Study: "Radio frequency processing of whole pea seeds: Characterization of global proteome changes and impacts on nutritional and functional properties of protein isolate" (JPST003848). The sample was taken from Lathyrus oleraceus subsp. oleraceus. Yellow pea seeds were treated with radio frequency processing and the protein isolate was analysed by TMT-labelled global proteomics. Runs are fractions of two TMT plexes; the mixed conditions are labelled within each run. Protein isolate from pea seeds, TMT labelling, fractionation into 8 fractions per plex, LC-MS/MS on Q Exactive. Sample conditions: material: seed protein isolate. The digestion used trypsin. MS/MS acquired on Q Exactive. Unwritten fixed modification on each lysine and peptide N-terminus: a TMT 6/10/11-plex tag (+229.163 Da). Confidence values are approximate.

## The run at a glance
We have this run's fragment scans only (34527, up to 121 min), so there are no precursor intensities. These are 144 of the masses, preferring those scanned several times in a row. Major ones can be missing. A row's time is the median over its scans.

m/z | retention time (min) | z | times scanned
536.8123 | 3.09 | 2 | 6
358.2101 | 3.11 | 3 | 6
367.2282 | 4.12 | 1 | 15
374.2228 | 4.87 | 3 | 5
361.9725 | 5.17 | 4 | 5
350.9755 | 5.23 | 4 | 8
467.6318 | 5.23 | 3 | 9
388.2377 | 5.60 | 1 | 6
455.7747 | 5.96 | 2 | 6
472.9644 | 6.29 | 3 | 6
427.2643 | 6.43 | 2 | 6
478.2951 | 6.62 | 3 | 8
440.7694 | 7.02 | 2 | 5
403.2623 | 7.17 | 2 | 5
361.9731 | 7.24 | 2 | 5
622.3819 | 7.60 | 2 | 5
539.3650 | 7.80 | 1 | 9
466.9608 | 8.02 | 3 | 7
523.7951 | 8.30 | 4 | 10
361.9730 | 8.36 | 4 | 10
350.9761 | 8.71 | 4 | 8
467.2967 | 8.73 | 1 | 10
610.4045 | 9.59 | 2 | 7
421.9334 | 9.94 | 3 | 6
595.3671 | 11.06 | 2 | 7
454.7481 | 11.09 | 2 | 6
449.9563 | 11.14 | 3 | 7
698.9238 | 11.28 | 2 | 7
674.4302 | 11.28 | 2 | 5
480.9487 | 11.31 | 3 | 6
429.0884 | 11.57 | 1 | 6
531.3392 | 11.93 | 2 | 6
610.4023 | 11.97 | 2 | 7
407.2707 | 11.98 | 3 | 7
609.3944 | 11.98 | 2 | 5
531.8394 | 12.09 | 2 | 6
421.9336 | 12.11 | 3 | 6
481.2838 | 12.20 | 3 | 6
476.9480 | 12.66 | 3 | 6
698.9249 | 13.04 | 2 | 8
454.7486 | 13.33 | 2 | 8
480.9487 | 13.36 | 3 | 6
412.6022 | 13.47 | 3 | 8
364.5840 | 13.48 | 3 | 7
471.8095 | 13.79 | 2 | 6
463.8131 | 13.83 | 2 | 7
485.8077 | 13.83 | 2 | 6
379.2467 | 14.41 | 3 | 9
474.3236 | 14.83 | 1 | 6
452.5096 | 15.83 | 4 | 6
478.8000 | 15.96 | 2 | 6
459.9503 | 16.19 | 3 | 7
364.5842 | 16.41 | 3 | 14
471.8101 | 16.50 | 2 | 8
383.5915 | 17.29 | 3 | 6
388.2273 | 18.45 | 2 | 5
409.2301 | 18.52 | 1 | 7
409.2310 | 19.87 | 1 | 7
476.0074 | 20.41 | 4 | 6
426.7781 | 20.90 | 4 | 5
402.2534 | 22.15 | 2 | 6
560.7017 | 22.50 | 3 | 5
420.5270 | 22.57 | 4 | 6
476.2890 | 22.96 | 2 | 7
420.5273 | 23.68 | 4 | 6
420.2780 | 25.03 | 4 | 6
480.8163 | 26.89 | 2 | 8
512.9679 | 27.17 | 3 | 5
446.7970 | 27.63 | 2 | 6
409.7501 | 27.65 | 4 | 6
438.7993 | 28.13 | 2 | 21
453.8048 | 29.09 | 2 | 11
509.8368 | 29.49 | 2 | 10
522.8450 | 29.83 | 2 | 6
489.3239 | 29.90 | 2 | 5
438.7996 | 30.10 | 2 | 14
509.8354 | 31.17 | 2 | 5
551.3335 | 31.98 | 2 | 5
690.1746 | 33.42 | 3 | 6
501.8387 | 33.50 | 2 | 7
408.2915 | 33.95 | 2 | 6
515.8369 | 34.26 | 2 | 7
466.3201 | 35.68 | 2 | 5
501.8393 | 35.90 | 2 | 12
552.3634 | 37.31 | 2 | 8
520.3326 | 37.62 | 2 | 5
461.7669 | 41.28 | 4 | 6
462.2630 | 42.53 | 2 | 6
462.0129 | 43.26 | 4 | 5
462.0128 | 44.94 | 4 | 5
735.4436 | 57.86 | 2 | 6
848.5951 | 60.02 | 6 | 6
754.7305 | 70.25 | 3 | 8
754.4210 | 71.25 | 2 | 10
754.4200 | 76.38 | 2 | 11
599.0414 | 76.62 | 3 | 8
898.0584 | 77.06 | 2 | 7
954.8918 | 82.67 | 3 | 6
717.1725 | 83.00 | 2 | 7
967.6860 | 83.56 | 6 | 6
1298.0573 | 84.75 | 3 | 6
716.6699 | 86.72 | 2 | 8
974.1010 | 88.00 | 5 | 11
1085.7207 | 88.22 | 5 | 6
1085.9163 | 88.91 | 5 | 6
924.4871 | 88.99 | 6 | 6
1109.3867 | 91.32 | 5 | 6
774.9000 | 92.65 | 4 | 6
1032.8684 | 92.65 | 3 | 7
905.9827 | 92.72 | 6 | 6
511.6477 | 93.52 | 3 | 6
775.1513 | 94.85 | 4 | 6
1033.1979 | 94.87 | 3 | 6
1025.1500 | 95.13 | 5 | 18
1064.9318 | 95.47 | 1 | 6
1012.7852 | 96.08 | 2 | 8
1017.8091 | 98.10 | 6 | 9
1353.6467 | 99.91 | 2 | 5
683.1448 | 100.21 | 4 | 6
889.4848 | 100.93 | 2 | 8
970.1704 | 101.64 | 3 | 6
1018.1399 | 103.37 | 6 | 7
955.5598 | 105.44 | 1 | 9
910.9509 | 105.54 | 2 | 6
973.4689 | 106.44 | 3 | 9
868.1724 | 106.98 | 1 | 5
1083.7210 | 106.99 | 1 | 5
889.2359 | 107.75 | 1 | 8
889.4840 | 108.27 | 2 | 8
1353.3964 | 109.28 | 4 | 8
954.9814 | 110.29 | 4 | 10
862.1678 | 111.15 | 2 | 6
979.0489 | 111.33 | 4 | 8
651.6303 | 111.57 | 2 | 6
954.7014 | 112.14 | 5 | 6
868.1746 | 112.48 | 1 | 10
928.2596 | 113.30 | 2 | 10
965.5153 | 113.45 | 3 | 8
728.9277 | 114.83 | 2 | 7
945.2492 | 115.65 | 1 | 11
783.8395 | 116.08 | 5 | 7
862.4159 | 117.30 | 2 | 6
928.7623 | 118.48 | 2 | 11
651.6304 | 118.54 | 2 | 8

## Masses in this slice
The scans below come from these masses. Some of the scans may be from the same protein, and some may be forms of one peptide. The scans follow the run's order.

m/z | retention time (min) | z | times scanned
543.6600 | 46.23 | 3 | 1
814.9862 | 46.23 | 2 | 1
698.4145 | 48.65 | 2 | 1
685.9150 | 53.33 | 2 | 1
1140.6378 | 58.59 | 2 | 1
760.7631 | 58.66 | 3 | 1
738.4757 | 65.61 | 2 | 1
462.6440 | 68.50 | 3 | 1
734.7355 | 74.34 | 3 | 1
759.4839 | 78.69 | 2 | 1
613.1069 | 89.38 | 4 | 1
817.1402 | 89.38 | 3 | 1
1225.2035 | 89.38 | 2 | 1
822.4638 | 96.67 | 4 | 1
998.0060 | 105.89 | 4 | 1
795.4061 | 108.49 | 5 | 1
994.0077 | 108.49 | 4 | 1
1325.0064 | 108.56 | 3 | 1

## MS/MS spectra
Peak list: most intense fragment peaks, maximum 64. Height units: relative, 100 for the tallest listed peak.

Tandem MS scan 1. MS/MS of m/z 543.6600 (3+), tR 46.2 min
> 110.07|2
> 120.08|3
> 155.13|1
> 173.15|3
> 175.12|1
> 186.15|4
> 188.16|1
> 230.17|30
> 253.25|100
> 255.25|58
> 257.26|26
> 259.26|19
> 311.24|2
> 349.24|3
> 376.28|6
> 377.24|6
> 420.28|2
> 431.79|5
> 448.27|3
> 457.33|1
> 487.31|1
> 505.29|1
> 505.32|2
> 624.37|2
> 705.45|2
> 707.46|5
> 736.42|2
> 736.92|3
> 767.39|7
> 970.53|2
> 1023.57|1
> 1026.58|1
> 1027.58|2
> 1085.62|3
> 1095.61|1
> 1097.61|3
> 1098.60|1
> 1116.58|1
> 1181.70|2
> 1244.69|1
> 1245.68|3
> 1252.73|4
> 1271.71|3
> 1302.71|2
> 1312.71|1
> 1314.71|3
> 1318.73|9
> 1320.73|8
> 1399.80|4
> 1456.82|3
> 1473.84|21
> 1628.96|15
What each peak is: 376.28 is y1+, 505.32 is y2+, 431.79 is y3++, 1181.70 is y6+, 1252.73 is y7+, 377.24 is b1+, 448.27 is b2+, 505.29 is b3+, 767.39 is b5+, 487.31 is y2-H2O+, 349.24 is a1+, 420.28 is a2+, 1628.96 is parent+, 120.08 is imm(F), 230.17 is cleaved tag
Sequences that fit:
* FAGFDKEK (high, 90%)
Protein: 60S ribosomal protein L5 (KIW84_045387, A0A9D5AU47)

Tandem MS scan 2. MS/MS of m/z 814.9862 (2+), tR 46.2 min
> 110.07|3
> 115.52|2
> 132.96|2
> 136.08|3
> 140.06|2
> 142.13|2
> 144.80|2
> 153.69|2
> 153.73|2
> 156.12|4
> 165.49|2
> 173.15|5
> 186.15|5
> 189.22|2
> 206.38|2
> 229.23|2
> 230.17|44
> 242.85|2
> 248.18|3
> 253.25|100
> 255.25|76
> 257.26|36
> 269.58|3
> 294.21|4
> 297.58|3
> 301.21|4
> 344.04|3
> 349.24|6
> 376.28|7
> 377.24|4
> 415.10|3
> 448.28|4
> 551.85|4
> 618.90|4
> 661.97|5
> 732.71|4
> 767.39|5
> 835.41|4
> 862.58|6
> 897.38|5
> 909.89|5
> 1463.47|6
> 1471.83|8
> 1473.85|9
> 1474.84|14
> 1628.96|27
Same neutral mass as scan 1, at another charge and at about the same time. Recurring here: scan 1's b1+, b2+, b5+ and y1+.
What each peak is: 376.28 is y1+, 862.58 is y3+, 377.24 is b1+, 448.28 is b2+, 767.39 is b5+, 349.24 is a1+, 1628.96 is parent+, 230.17 is cleaved tag
Sequences that fit:
* FAGFDKEK (high, 90%)
Protein: 60S ribosomal protein L5 (KIW84_045387, A0A9D5AU47)

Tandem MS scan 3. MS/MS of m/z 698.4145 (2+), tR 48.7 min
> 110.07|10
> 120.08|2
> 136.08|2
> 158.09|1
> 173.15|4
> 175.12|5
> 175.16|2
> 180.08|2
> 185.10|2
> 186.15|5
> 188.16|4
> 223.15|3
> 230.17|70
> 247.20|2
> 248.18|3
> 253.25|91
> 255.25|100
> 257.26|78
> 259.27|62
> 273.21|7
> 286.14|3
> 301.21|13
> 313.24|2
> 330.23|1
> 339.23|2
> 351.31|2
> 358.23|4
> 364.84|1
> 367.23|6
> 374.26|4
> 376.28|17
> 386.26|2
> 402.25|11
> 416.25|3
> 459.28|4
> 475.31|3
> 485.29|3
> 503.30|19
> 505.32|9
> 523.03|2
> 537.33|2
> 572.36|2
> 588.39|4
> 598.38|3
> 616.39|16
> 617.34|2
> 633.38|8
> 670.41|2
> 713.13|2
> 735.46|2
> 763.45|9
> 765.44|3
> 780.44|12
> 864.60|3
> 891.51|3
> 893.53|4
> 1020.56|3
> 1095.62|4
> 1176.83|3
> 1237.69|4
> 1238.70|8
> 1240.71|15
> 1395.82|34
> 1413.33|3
What each peak is: 376.28 is y1+, 505.32 is y2+, 633.38 is y3+, 780.44 is y4+, 893.53 is y5+, 1095.62 is y7+, 301.21 is b1+, 402.25 is b2+, 503.30 is b3+, 616.39 is b4+, 763.45 is b5+, 891.51 is b6+, 1020.56 is b7+, 485.29 is b3-H2O+, 598.38 is b4-H2O+, 273.21 is a1+, 374.26 is a2+, 475.31 is a3+, 588.39 is a4+, 735.46 is a5+, 1395.82 is parent+, 120.08 is imm(F), 230.17 is cleaved tag
Sequences that fit:
* ATTLFQEK (very high, 99%)
Protein: DNA/RNA-binding protein Alba-like domain-containing protein (KIW84_052054, A0A9D5AGX4)

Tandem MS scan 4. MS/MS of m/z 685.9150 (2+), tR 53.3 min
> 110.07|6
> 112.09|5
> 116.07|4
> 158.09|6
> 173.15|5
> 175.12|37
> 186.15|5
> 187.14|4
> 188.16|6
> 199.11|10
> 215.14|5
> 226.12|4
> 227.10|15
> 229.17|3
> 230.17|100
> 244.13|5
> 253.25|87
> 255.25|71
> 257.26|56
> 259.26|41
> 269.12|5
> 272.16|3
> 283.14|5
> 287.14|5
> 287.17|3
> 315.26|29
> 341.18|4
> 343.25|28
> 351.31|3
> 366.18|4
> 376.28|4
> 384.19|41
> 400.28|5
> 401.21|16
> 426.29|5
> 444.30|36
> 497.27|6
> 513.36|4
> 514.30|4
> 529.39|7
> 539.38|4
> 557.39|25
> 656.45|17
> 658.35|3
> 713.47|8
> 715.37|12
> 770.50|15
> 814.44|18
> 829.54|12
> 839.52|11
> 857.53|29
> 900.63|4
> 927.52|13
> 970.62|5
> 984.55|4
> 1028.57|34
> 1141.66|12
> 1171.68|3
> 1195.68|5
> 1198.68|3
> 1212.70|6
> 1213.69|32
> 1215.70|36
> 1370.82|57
What each peak is: 175.12 is y1+, 401.21 is y3+, 514.30 is y4+, 658.35 is y6+, 715.37 is y7+, 814.44 is y8+, 927.52 is y9+, 1028.57 is y10+, 343.25 is b1+, 444.30 is b2+, 557.39 is b3+, 656.45 is b4+, 713.47 is b5+, 770.50 is b6+, 857.53 is b7+, 970.62 is b8+, 158.09 is y1-NH3+, 287.14 is y2-NH3+, 384.19 is y3-NH3+, 497.27 is y4-NH3+, 426.29 is b2-H2O+, 539.38 is b3-H2O+, 839.52 is b7-H2O+, 315.26 is a1+, 529.39 is a3+, 829.54 is a7+, 1370.82 is parent+, 112.09 is imm(R-NH3), 230.17 is cleaved tag
Sequences that fit:
* ITIVGGSIPER (very high, 99%)
Protein: Omega-amidase (KIW84_051227, A0A9D5ADB7)

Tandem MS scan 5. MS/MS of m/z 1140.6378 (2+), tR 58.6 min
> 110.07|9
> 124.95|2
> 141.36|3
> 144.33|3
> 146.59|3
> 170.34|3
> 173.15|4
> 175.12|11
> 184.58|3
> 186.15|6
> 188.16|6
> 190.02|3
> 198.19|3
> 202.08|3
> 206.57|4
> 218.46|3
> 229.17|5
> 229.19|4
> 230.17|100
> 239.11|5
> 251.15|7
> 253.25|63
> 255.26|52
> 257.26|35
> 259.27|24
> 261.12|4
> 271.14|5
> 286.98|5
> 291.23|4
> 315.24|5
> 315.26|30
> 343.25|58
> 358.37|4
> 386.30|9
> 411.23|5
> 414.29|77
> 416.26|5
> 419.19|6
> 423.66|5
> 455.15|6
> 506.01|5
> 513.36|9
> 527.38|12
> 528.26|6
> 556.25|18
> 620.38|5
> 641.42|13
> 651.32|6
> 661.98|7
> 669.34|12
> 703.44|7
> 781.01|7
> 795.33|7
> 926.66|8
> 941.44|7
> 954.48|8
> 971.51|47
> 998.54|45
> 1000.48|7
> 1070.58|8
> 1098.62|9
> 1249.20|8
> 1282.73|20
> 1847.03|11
What each peak is: 175.12 is y1+, 416.26 is y3+, 971.51 is y8+, 1070.58 is y9+, 1282.73 is y11+, 343.25 is b1+, 414.29 is b2+, 527.38 is b3+, 641.42 is b4+, 998.54 is b7+, 954.48 is y8-NH3+, 315.26 is a1+, 386.30 is a2+, 239.11 is TH internal, 251.15 is HL internal, 419.19 is PGYT internal, 556.25 is PGYTH internal, 669.34 is PGYTHL internal, 110.07 is imm(H), 230.17 is cleaved tag
Sequences that fit:
* LALNNQDVIVPGYTHLQR (very high, 99%)
Protein: argininosuccinate lyase (KIW84_051596, A0A9D5AG87)

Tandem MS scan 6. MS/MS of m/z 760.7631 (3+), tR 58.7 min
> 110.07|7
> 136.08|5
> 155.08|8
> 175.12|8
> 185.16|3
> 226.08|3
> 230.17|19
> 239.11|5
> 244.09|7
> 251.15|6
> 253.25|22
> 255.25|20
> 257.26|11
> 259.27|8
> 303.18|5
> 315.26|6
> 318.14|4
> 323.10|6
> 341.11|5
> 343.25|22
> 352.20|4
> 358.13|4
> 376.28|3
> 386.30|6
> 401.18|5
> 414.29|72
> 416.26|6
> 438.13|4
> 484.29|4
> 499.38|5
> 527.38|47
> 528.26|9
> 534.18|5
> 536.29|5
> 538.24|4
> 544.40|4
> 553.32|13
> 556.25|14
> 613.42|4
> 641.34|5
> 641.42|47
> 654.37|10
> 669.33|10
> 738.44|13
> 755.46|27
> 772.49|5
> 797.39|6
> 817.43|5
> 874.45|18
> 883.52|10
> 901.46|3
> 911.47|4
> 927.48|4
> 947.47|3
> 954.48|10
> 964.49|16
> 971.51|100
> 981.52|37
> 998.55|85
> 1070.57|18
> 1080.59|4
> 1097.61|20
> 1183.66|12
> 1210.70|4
Same neutral mass as scan 5, at another charge and at about the same time. The peaks in common include that scan's b2+, b3+, b4+, b7+, y1+, y3+, y8+ and y9+.
What each peak is: 175.12 is y1+, 303.18 is y2+, 416.26 is y3+, 553.32 is y4+, 654.37 is y5+, 817.43 is y6+, 874.45 is y7+, 971.51 is y8+, 1070.57 is y9+, 1183.66 is y10+, 343.25 is b1+, 414.29 is b2+, 527.38 is b3+, 641.42 is b4+, 755.46 is b5+, 883.52 is b6+, 998.55 is b7+, 1097.61 is b8+, 1210.70 is b9+, 536.29 is y4-NH3+, 954.48 is y8-NH3+, 738.44 is b5-NH3+, 981.52 is b7-NH3+, 1080.59 is b8-NH3+, 315.26 is a1+, 386.30 is a2+, 499.38 is a3+, 613.42 is a4+, 155.08 is PG internal, 239.11 is TH internal, 244.09 is QD internal, 251.15 is HL internal, 318.14 is PGY internal, 352.20 is THL internal, 358.13 is NQD internal, 556.25 is PGYTH internal, 669.33 is PGYTHL internal, 110.07 is imm(H), 136.08 is imm(Y), 230.17 is cleaved tag
Sequences that fit:
* LALNNQDVIVPGYTHLQR (very high, 99%)
Protein: argininosuccinate lyase (KIW84_051596, A0A9D5AG87)

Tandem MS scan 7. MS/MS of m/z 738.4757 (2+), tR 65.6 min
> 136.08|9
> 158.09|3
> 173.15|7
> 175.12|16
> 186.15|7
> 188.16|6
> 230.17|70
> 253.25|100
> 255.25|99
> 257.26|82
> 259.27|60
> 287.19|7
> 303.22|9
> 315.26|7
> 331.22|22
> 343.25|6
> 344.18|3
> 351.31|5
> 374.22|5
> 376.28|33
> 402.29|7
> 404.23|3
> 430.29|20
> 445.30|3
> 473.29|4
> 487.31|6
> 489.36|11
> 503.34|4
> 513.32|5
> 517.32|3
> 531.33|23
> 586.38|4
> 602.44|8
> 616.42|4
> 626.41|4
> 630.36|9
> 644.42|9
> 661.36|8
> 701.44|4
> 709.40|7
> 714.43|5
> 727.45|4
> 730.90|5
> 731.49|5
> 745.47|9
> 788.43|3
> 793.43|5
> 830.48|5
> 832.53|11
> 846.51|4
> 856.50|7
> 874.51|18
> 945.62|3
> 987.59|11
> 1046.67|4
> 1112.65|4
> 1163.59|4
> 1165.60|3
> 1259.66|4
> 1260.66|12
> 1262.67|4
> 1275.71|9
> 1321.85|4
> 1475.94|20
What each peak is: 376.28 is y1+, 489.36 is y2+, 602.44 is y3+, 731.49 is y4+, 832.53 is y5+, 945.62 is y6+, 1046.67 is y7+, 331.22 is b1+, 430.29 is b2+, 531.33 is b3+, 644.42 is b4+, 745.47 is b5+, 874.51 is b6+, 987.59 is b7+, 513.32 is b3-H2O+, 626.41 is b4-H2O+, 727.45 is b5-H2O+, 856.50 is b6-H2O+, 303.22 is a1+, 402.29 is a2+, 503.34 is a3+, 616.42 is a4+, 846.51 is a6+, 1475.94 is parent+, 344.18 is ITE internal, 230.17 is cleaved tag
Sequences that fit:
* TVTITELIK (very high, 99%)
Protein: a variant or close relative of DNA/RNA-binding protein Alba-like domain-containing protein (KIW84_052054, A0A9D5AGX4)

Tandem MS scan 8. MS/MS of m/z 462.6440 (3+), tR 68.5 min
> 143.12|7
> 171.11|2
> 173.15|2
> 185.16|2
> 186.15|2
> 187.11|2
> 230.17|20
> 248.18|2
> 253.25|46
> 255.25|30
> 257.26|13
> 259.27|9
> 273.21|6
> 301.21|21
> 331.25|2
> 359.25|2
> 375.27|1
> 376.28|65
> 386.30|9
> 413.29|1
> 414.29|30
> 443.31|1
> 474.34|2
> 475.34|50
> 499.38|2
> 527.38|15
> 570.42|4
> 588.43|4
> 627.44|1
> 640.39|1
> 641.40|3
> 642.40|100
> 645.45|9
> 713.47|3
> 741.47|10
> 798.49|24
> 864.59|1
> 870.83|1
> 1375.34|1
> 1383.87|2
What each peak is: 376.28 is y1+, 475.34 is y2+, 588.43 is y3+, 645.45 is y4+, 301.21 is b1+, 414.29 is b2+, 527.38 is b3+, 642.40 is b4+, 741.47 is b5+, 798.49 is b6+, 359.25 is y1-NH3+, 570.42 is y3-H2O+, 627.44 is y4-H2O+, 273.21 is a1+, 386.30 is a2+, 499.38 is a3+, 713.47 is a5+, 143.12 is GL-CO internal, 171.11 is GL internal, 230.17 is cleaved tag
Sequences that fit:
* ALLDVGLVK (very high, 99%)
Protein: 60S ribosomal protein L5 (KIW84_045387, A0A9D5AU47)

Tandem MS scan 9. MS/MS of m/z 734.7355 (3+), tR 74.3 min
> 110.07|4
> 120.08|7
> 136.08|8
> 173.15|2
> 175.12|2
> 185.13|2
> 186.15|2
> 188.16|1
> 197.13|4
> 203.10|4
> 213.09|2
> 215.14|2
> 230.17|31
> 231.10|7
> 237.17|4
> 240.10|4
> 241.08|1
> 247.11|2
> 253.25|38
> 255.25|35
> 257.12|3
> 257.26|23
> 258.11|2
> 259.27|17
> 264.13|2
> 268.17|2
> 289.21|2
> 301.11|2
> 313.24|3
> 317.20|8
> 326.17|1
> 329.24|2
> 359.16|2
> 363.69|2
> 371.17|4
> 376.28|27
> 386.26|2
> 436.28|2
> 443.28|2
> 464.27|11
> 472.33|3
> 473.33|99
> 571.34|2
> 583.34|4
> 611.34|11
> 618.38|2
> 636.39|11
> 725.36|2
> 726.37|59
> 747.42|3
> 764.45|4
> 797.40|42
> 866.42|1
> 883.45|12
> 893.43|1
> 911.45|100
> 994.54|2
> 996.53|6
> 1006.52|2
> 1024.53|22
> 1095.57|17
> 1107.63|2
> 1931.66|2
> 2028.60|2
What each peak is: 376.28 is y1+, 473.33 is y2+, 237.17 is y2++, 636.39 is y3+, 764.45 is y4+, 994.54 is y6+, 1107.63 is y7+, 317.20 is b1+, 464.27 is b2+, 611.34 is b3+, 726.37 is b4+, 797.40 is b5+, 911.45 is b6+, 1024.53 is b7+, 1095.57 is b8+, 618.38 is y3-H2O+, 747.42 is y4-NH3+, 893.43 is b6-H2O+, 1006.52 is b7-H2O+, 289.21 is a1+, 436.28 is a2+, 583.34 is a3+, 883.45 is a6+, 996.53 is a7+, 185.13 is LA internal, 197.13 is LT-H2O internal, 203.10 is TE-CO internal, 213.09 is TE-H2O internal, 215.14 is LT internal, 231.10 is TE internal, 240.10 is EQ-H2O internal, 258.11 is EQ internal, 301.11 is DAN internal, 359.16 is TEQ internal, 120.08 is imm(F), 136.08 is imm(Y), 230.17 is cleaved tag
Sequences that fit:
* SFFDANLALTEQYPK (very high, 99%)
Protein: Glucose-1-phosphate adenylyltransferase (KIW84_050524, A0A9D4WIQ9)

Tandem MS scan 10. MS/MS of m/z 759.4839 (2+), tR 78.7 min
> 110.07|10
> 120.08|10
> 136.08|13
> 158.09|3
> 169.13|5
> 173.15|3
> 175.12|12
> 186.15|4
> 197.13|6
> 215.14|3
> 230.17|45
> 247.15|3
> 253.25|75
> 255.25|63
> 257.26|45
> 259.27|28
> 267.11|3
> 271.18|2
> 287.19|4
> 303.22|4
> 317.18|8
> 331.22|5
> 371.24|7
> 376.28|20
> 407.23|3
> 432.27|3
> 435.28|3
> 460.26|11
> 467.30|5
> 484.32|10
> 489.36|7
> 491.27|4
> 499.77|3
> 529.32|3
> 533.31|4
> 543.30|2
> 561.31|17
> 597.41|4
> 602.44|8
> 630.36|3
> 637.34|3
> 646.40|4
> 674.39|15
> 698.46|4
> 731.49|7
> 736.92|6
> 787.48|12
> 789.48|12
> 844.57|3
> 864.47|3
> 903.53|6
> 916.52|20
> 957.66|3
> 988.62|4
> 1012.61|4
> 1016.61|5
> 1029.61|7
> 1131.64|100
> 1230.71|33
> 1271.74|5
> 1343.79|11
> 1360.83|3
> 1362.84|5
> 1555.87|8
What each peak is: 376.28 is y1+, 489.36 is y2+, 602.44 is y3+, 731.49 is y4+, 844.57 is y5+, 957.66 is y6+, 331.22 is b1+, 460.26 is b2+, 561.31 is b3+, 674.39 is b4+, 787.48 is b5+, 916.52 is b6+, 1029.61 is b7+, 543.30 is b3-H2O+, 303.22 is a1+, 432.27 is a2+, 533.31 is a3+, 646.40 is a4+, 230.17 is cleaved tag
Sequences that fit:
* TETLLELLK (very high, 99%)
Protein: Glucose-1-phosphate adenylyltransferase (KIW84_050524, A0A9D4WIQ9)
Probable second peptide in the scan: SKDGGIDVIETYVFWNLHEPVR (4+), giving 175.12 is y1+, 371.24 is y3+, 637.34 is y5+, 789.48 is b3+, 864.47 is y7+, 903.53 is b5+, 1016.61 is b6+, 1131.64 is b7+, 1230.71 is b8+, 1343.79 is b9+

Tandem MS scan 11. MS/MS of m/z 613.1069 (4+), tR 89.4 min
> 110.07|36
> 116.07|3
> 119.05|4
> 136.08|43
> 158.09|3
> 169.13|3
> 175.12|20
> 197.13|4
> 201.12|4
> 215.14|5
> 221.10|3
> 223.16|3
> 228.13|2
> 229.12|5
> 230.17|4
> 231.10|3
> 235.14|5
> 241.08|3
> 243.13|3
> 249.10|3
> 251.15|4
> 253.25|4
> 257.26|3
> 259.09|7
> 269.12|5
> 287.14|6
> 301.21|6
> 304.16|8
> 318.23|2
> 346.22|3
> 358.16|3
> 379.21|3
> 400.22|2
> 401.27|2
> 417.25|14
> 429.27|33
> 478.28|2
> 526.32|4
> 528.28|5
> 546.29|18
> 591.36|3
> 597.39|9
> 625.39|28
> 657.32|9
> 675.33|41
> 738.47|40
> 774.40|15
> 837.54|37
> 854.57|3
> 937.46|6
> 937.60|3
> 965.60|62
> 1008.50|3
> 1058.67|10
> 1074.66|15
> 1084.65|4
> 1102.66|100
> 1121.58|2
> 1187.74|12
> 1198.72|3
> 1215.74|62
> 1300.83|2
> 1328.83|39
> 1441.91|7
What each peak is: 175.12 is y1+, 304.16 is y2+, 417.25 is y3+, 546.29 is y4+, 675.33 is y5+, 774.40 is y6+, 937.46 is y7+, 1008.50 is y8+, 1121.58 is y9+, 301.21 is b1+, 429.27 is b2+, 526.32 is b3+, 625.39 is b4+, 738.47 is b5+, 837.54 is b6+, 965.60 is b7+, 1102.66 is b8+, 1215.74 is b9+, 1328.83 is b10+, 1441.91 is b11+, 158.09 is y1-NH3+, 287.14 is y2-NH3+, 400.22 is y3-NH3+, 528.28 is y4-H2O+, 657.32 is y5-H2O+, 1084.65 is b8-H2O+, 1198.72 is b9-NH3+, 401.27 is a2+, 597.39 is a4+, 937.60 is a7+, 1074.66 is a8+, 1187.74 is a9+, 1300.83 is a10+, 169.13 is PV-CO internal, 197.13 is PV internal, 201.12 is VE-CO internal, 215.14 is EI-CO internal, 223.16 is HL-CO internal, 228.13 is VQ internal, 229.12 is VE internal, 231.10 is EE-CO internal, 241.08 is EE-H2O internal, 243.13 is EI internal, 251.15 is HL internal, 259.09 is EE internal, 358.16 is VEE internal, 379.21 is QHL internal, 478.28 is LVQH internal, 110.07 is imm(H), 136.08 is imm(Y), 230.17 is cleaved tag
Sequences that fit:
* AQPVLVQHLLLAYVEEIER (very high, 99%)
Protein: argininosuccinate lyase (KIW84_051596, A0A9D5AG87)

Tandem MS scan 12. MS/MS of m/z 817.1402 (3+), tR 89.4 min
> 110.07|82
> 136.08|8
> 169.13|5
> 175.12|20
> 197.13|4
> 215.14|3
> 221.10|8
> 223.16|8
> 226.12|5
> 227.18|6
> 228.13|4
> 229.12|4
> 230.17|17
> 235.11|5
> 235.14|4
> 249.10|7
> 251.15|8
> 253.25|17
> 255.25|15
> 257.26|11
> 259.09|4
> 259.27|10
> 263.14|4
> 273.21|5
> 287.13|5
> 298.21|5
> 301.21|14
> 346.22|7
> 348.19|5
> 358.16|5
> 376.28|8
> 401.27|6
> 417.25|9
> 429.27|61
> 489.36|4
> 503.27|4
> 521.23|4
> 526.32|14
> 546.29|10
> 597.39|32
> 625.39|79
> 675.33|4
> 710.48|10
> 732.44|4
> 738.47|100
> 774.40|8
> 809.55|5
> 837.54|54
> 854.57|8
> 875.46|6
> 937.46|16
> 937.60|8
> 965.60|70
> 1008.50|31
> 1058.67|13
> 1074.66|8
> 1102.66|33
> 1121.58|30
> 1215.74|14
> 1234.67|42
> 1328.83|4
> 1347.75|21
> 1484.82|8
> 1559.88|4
The same neutral mass as scan 11, in a different charge state and at about the same time. The peaks in common include that scan's y1+, y3+, y4+, y5+, y6+, y7+, y8+ and y9+.
What each peak is: 175.12 is y1+, 417.25 is y3+, 546.29 is y4+, 675.33 is y5+, 774.40 is y6+, 937.46 is y7+, 1008.50 is y8+, 1121.58 is y9+, 1234.67 is y10+, 1347.75 is y11+, 1484.82 is y12+, 301.21 is b1+, 429.27 is b2+, 526.32 is b3+, 625.39 is b4+, 738.47 is b5+, 837.54 is b6+, 965.60 is b7+, 1102.66 is b8+, 1215.74 is b9+, 1328.83 is b10+, 287.13 is y2-NH3+, 273.21 is a1+, 401.27 is a2+, 597.39 is a4+, 710.48 is a5+, 809.55 is a6+, 937.60 is a7+, 1074.66 is a8+, 169.13 is PV-CO internal, 197.13 is PV internal, 223.16 is HL-CO internal, 226.12 is QP internal, 227.18 is LL internal, 228.13 is VQ internal, 229.12 is VE internal, 235.11 is AY internal, 235.14 is YV-CO internal, 251.15 is HL internal, 259.09 is EE internal, 263.14 is YV internal, 298.21 is LLA internal, 348.19 is LAY internal, 358.16 is VEE internal, 521.23 is YVEE internal, 110.07 is imm(H), 136.08 is imm(Y), 230.17 is cleaved tag
Sequences that fit:
* AQPVLVQHLLLAYVEEIER (very high, 99%)
Protein: argininosuccinate lyase (KIW84_051596, A0A9D5AG87)

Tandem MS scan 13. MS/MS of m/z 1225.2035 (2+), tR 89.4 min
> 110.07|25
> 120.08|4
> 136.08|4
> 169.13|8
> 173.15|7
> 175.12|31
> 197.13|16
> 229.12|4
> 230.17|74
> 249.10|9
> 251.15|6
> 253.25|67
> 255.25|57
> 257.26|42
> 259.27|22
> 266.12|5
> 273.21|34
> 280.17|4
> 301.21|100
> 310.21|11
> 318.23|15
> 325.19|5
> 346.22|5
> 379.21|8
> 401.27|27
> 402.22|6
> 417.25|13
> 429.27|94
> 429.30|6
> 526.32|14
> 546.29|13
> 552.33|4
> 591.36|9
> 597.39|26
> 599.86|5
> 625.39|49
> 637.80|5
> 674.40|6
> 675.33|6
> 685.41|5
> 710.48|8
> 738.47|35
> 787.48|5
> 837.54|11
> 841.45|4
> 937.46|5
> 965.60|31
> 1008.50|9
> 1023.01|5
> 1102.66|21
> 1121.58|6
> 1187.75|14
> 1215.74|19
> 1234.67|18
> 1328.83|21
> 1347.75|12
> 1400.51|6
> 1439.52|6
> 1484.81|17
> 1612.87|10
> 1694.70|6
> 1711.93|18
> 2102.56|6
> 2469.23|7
Same neutral mass as scan 11, at another charge and at about the same time. Shared peaks include scan 11's b10+, y1+, y3+, y4+, y5+, y7+, y8+ and y9+.
What each peak is: 175.12 is y1+, 417.25 is y3+, 546.29 is y4+, 675.33 is y5+, 937.46 is y7+, 1008.50 is y8+, 1121.58 is y9+, 1234.67 is y10+, 1347.75 is y11+, 1484.81 is y12+, 1612.87 is y13+, 1711.93 is y14+, 301.21 is b1+, 429.27 is b2+, 526.32 is b3+, 625.39 is b4+, 738.47 is b5+, 837.54 is b6+, 965.60 is b7+, 1102.66 is b8+, 1215.74 is b9+, 1328.83 is b10+, 599.86 is b9-NH3++, 273.21 is a1+, 401.27 is a2+, 597.39 is a4+, 710.48 is a5+, 1187.75 is a9+, 169.13 is PV-CO internal, 197.13 is PV internal, 229.12 is VE internal, 251.15 is HL internal, 266.12 is QH internal, 310.21 is PVL internal, 325.19 is QPV internal, 379.21 is QHL internal, 674.40 is PVLVQH internal, 110.07 is imm(H), 136.08 is imm(Y), 230.17 is cleaved tag
Sequences that fit:
* AQPVLVQHLLLAYVEEIER (very high, 99%)
Protein: argininosuccinate lyase (KIW84_051596, A0A9D5AG87)

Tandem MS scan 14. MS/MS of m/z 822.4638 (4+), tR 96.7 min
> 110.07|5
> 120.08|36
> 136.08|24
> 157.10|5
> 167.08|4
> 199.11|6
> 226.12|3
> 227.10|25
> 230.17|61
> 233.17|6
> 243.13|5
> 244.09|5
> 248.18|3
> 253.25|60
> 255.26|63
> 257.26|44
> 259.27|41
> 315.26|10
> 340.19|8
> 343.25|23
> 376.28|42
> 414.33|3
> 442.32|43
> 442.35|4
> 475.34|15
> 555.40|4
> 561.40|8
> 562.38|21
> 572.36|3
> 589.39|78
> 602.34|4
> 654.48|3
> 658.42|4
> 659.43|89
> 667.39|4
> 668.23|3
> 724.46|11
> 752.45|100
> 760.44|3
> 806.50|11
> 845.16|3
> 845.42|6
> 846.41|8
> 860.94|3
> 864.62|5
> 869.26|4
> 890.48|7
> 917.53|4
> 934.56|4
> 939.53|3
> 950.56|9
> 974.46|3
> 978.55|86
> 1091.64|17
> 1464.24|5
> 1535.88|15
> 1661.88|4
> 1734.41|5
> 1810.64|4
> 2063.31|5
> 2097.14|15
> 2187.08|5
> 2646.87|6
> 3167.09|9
What each peak is: 376.28 is y1+, 475.34 is y2+, 562.38 is y3+, 659.43 is y4+, 806.50 is y5+, 934.56 is y6+, 1535.88 is y9+, 890.48 is y11++, 2097.14 is y14+, 343.25 is b1+, 442.32 is b2+, 589.39 is b3+, 752.45 is b4+, 978.55 is b6+, 1091.64 is b7+, 917.53 is y6-NH3+, 315.26 is a1+, 414.33 is a2+, 561.40 is a3+, 724.46 is a4+, 950.56 is a6+, 157.10 is VG internal, 199.11 is PE-CO internal, 227.10 is PE internal, 243.13 is EI internal, 244.09 is DQ internal, 340.19 is PEI internal, 602.34 is DEK internal, 120.08 is imm(F), 136.08 is imm(Y), 230.17 is cleaved tag
Sequences that fit:
* LVFYPEIVGFIEDEKDQFPSVK (very high, 99%)
Protein: Selenoprotein F (KIW84_073113, A0A9D4ZWV8)

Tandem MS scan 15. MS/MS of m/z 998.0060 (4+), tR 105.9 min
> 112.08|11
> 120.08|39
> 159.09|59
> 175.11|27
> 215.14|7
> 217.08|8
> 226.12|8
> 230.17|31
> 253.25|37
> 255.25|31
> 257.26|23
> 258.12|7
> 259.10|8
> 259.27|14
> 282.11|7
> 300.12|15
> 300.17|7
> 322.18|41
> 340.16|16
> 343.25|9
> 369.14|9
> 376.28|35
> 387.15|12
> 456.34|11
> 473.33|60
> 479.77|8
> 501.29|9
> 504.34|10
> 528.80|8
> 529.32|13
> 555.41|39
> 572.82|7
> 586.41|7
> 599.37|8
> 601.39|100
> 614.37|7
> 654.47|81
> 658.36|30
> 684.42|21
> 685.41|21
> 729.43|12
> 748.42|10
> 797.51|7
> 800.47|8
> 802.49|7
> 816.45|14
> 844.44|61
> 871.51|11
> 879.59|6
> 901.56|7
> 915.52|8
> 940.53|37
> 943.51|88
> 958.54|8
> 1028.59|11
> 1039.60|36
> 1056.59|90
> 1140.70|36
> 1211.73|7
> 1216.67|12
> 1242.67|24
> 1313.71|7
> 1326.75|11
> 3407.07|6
What each peak is: 376.28 is y1+, 504.34 is y2+, 601.39 is y3+, 748.42 is y4+, 343.25 is b1+, 529.32 is b3+, 658.36 is b4+, 844.44 is b5+, 943.51 is b6+, 1056.59 is b7+, 1242.67 is b8+, 1313.71 is b9+, 684.42 is y4-CH4SO+, 797.51 is y5-CH4SO+, 1216.67 is y10-CH4SO+, 816.45 is a5+, 915.52 is a6+, 1028.59 is a7+, 215.14 is IT internal, 217.08 is SE internal, 226.12 is PQ internal, 282.11 is PSD-H2O internal, 300.12 is PSD internal, 387.15 is PSDS internal, 120.08 is imm(F), 159.09 is imm(W), 230.17 is cleaved tag
Sequences that fit:
* LGEEWVLWASEEFGFITPSDSVSTGSSIM[Oxidation]PQK (high, 90%)
Protein: argininosuccinate lyase (KIW84_051596, A0A9D5AG87)

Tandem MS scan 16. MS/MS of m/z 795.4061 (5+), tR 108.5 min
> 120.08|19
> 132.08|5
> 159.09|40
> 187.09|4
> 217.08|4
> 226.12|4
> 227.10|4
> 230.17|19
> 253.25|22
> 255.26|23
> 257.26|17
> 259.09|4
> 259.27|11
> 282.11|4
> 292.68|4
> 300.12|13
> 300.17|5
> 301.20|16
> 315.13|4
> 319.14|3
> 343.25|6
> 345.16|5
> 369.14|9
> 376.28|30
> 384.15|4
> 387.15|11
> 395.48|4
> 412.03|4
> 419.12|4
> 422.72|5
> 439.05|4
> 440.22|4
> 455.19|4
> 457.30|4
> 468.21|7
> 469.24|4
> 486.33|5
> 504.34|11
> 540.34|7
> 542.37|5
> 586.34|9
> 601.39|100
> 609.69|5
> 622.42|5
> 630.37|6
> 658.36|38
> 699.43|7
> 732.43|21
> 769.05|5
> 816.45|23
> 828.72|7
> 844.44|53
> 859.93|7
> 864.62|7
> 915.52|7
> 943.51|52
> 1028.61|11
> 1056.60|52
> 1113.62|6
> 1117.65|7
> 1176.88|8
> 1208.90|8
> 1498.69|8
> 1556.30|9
Against scan 15, this peptide measures about 16.00 Da lighter. Shared peaks include that scan's b1+, b4+, b5+, b6+, b7+, y1+, y2+ and y3+. Moved by the same mass: that scan's y4+ to 732.43.
What each peak is: 376.28 is y1+, 504.34 is y2+, 601.39 is y3+, 301.20 is y3++, 732.43 is y4+, 343.25 is b1+, 658.36 is b4+, 844.44 is b5+, 943.51 is b6+, 1056.60 is b7+, 486.33 is y2-H2O+, 292.68 is y3-NH3++, 915.52 is y6-NH3+, 630.37 is a4+, 816.45 is a5+, 217.08 is SE internal, 226.12 is PQ internal, 259.09 is EE internal, 282.11 is PSD-H2O internal, 300.12 is PSD internal, 300.17 is LW internal, 345.16 is WAS internal, 387.15 is PSDS internal, 120.08 is imm(F), 159.09 is imm(W), 230.17 is cleaved tag
Sequences that fit:
* LGEEWVLWASEEFGFITPSDSVSTGSSIMPQK (high, 90%)
Protein: argininosuccinate lyase (KIW84_051596, A0A9D5AG87)

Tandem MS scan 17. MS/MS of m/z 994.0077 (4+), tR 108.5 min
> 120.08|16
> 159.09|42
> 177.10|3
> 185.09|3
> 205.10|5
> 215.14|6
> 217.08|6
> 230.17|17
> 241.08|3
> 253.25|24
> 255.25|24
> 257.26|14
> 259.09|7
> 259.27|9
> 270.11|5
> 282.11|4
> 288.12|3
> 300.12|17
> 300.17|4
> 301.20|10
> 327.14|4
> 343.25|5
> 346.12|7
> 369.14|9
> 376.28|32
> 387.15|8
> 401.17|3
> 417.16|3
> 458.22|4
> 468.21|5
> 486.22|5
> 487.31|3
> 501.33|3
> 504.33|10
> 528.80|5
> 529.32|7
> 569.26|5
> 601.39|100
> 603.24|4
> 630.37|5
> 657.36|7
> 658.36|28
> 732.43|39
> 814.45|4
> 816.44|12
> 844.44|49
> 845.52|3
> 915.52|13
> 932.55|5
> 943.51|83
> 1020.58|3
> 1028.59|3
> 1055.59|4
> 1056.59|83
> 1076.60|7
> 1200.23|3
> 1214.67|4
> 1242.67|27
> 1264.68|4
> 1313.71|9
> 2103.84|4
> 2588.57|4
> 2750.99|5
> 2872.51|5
Same neutral mass as scan 16, in a different charge state and at about the same time. Recurring here: scan 16's b5+, b6+, b7+, y1+, y2+, y3+, y3++ and y4+.
What each peak is: 376.28 is y1+, 504.33 is y2+, 601.39 is y3+, 301.20 is y3++, 732.43 is y4+, 845.52 is y5+, 932.55 is y6+, 1076.60 is y8+, 1264.68 is y10+, 343.25 is b1+, 529.32 is b3+, 658.36 is b4+, 844.44 is b5+, 943.51 is b6+, 1056.59 is b7+, 1242.67 is b8+, 1313.71 is b9+, 487.31 is y2-NH3+, 915.52 is y6-NH3+, 501.33 is a3+, 630.37 is a4+, 816.44 is a5+, 1028.59 is a7+, 1214.67 is a8+, 177.10 is FG-CO internal, 185.09 is PS internal, 205.10 is FG internal, 215.14 is IT internal, 217.08 is SE internal, 241.08 is EE-H2O internal, 259.09 is EE internal, 270.11 is ASE-H2O internal, 282.11 is PSD-H2O internal, 288.12 is ASE internal, 300.12 is PSD internal, 300.17 is LW internal, 346.12 is SEE internal, 387.15 is PSDS internal, 401.17 is TPSD internal, 417.16 is ASEE internal, 486.22 is PSDSV internal, 120.08 is imm(F), 159.09 is imm(W), 230.17 is cleaved tag
Sequences that fit:
* LGEEWVLWASEEFGFITPSDSVSTGSSIMPQK (very high, 99%)
Protein: argininosuccinate lyase (KIW84_051596, A0A9D5AG87)

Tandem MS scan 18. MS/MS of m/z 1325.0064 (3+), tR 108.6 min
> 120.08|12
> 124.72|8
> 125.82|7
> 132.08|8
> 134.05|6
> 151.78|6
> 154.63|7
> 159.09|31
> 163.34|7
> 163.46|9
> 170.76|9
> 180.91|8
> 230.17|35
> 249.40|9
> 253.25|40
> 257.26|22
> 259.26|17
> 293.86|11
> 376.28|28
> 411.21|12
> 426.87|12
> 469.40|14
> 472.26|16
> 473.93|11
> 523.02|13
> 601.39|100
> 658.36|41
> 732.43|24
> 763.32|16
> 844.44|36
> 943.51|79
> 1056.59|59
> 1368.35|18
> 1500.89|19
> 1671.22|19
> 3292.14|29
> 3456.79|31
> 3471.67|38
Same neutral mass as scan 16, at another charge and at about the same time. Shared peaks include that scan's b4+, b5+, b6+, b7+, y1+, y3+ and y4+.
What each peak is: 376.28 is y1+, 601.39 is y3+, 732.43 is y4+, 658.36 is b4+, 844.44 is b5+, 943.51 is b6+, 1056.59 is b7+, 120.08 is imm(F), 159.09 is imm(W), 230.17 is cleaved tag
Sequences that fit:
* LGEEWVLWASEEFGFITPSDSVSTGSSIMPQK (low, 60%)
Protein: argininosuccinate lyase (KIW84_051596, A0A9D5AG87), if the peptide is right

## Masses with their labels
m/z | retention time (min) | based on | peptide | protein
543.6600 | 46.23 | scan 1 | FAGFDKEK | 60S ribosomal protein L5 (A0A9D5AU47)
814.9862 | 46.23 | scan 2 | FAGFDKEK | 60S ribosomal protein L5 (A0A9D5AU47)
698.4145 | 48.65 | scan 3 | ATTLFQEK | DNA/RNA-binding protein Alba-like domain-containing protein (A0A9D5AGX4)
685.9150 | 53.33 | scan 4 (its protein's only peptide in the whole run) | ITIVGGSIPER | Omega-amidase (A0A9D5ADB7) (rests on one peptide)
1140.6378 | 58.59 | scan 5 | LALNNQDVIVPGYTHLQR | argininosuccinate lyase (A0A9D5AG87)
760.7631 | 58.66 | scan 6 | LALNNQDVIVPGYTHLQR | argininosuccinate lyase (A0A9D5AG87)
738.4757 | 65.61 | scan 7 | TVTITELIK | a variant or close relative of DNA/RNA-binding protein Alba-like domain-containing protein (A0A9D5AGX4)
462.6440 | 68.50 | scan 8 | ALLDVGLVK | 60S ribosomal protein L5 (A0A9D5AU47)
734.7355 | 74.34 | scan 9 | SFFDANLALTEQYPK | Glucose-1-phosphate adenylyltransferase (A0A9D4WIQ9)
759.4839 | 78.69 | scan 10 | TETLLELLK | Glucose-1-phosphate adenylyltransferase (A0A9D4WIQ9)
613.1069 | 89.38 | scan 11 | AQPVLVQHLLLAYVEEIER | argininosuccinate lyase (A0A9D5AG87)
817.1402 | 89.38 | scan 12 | AQPVLVQHLLLAYVEEIER | argininosuccinate lyase (A0A9D5AG87)
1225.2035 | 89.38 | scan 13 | AQPVLVQHLLLAYVEEIER | argininosuccinate lyase (A0A9D5AG87)
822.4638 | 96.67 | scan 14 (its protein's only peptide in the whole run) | LVFYPEIVGFIEDEKDQFPSVK | Selenoprotein F (A0A9D4ZWV8) (rests on one peptide)
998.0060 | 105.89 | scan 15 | LGEEWVLWASEEFGFITPSDSVSTGSSIM[Oxidation]PQK | argininosuccinate lyase (A0A9D5AG87)
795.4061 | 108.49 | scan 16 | LGEEWVLWASEEFGFITPSDSVSTGSSIMPQK | argininosuccinate lyase (A0A9D5AG87)
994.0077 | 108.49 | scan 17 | LGEEWVLWASEEFGFITPSDSVSTGSSIMPQK | argininosuccinate lyase (A0A9D5AG87)
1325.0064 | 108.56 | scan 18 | LGEEWVLWASEEFGFITPSDSVSTGSSIMPQK (uncertain) | argininosuccinate lyase (A0A9D5AG87), if the peptide is right

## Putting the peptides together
- Scans 1, 2 and 8: 2 peptides of 60S ribosomal protein L5 (KIW84_045387, A0A9D5AU47). These scans cover residues 164-172 and 200-207 of its 320 residues.
- Scans 3 and 7: 2 peptides of DNA/RNA-binding protein Alba-like domain-containing protein (KIW84_052054, A0A9D5AGX4) or of its close relatives.
- Scans 5, 6, 11, 12, 13, 15, 16 and 17: 3 peptides of argininosuccinate lyase (KIW84_051596, A0A9D5AG87). These scans cover residues 216-252 and 326-357 of its 533 residues. Scan 18 may belong here too.
- Scans 9 and 10: 2 peptides of Glucose-1-phosphate adenylyltransferase (KIW84_050524, A0A9D4WIQ9). These scans cover residues 309-317 and 357-371 of its 521 residues.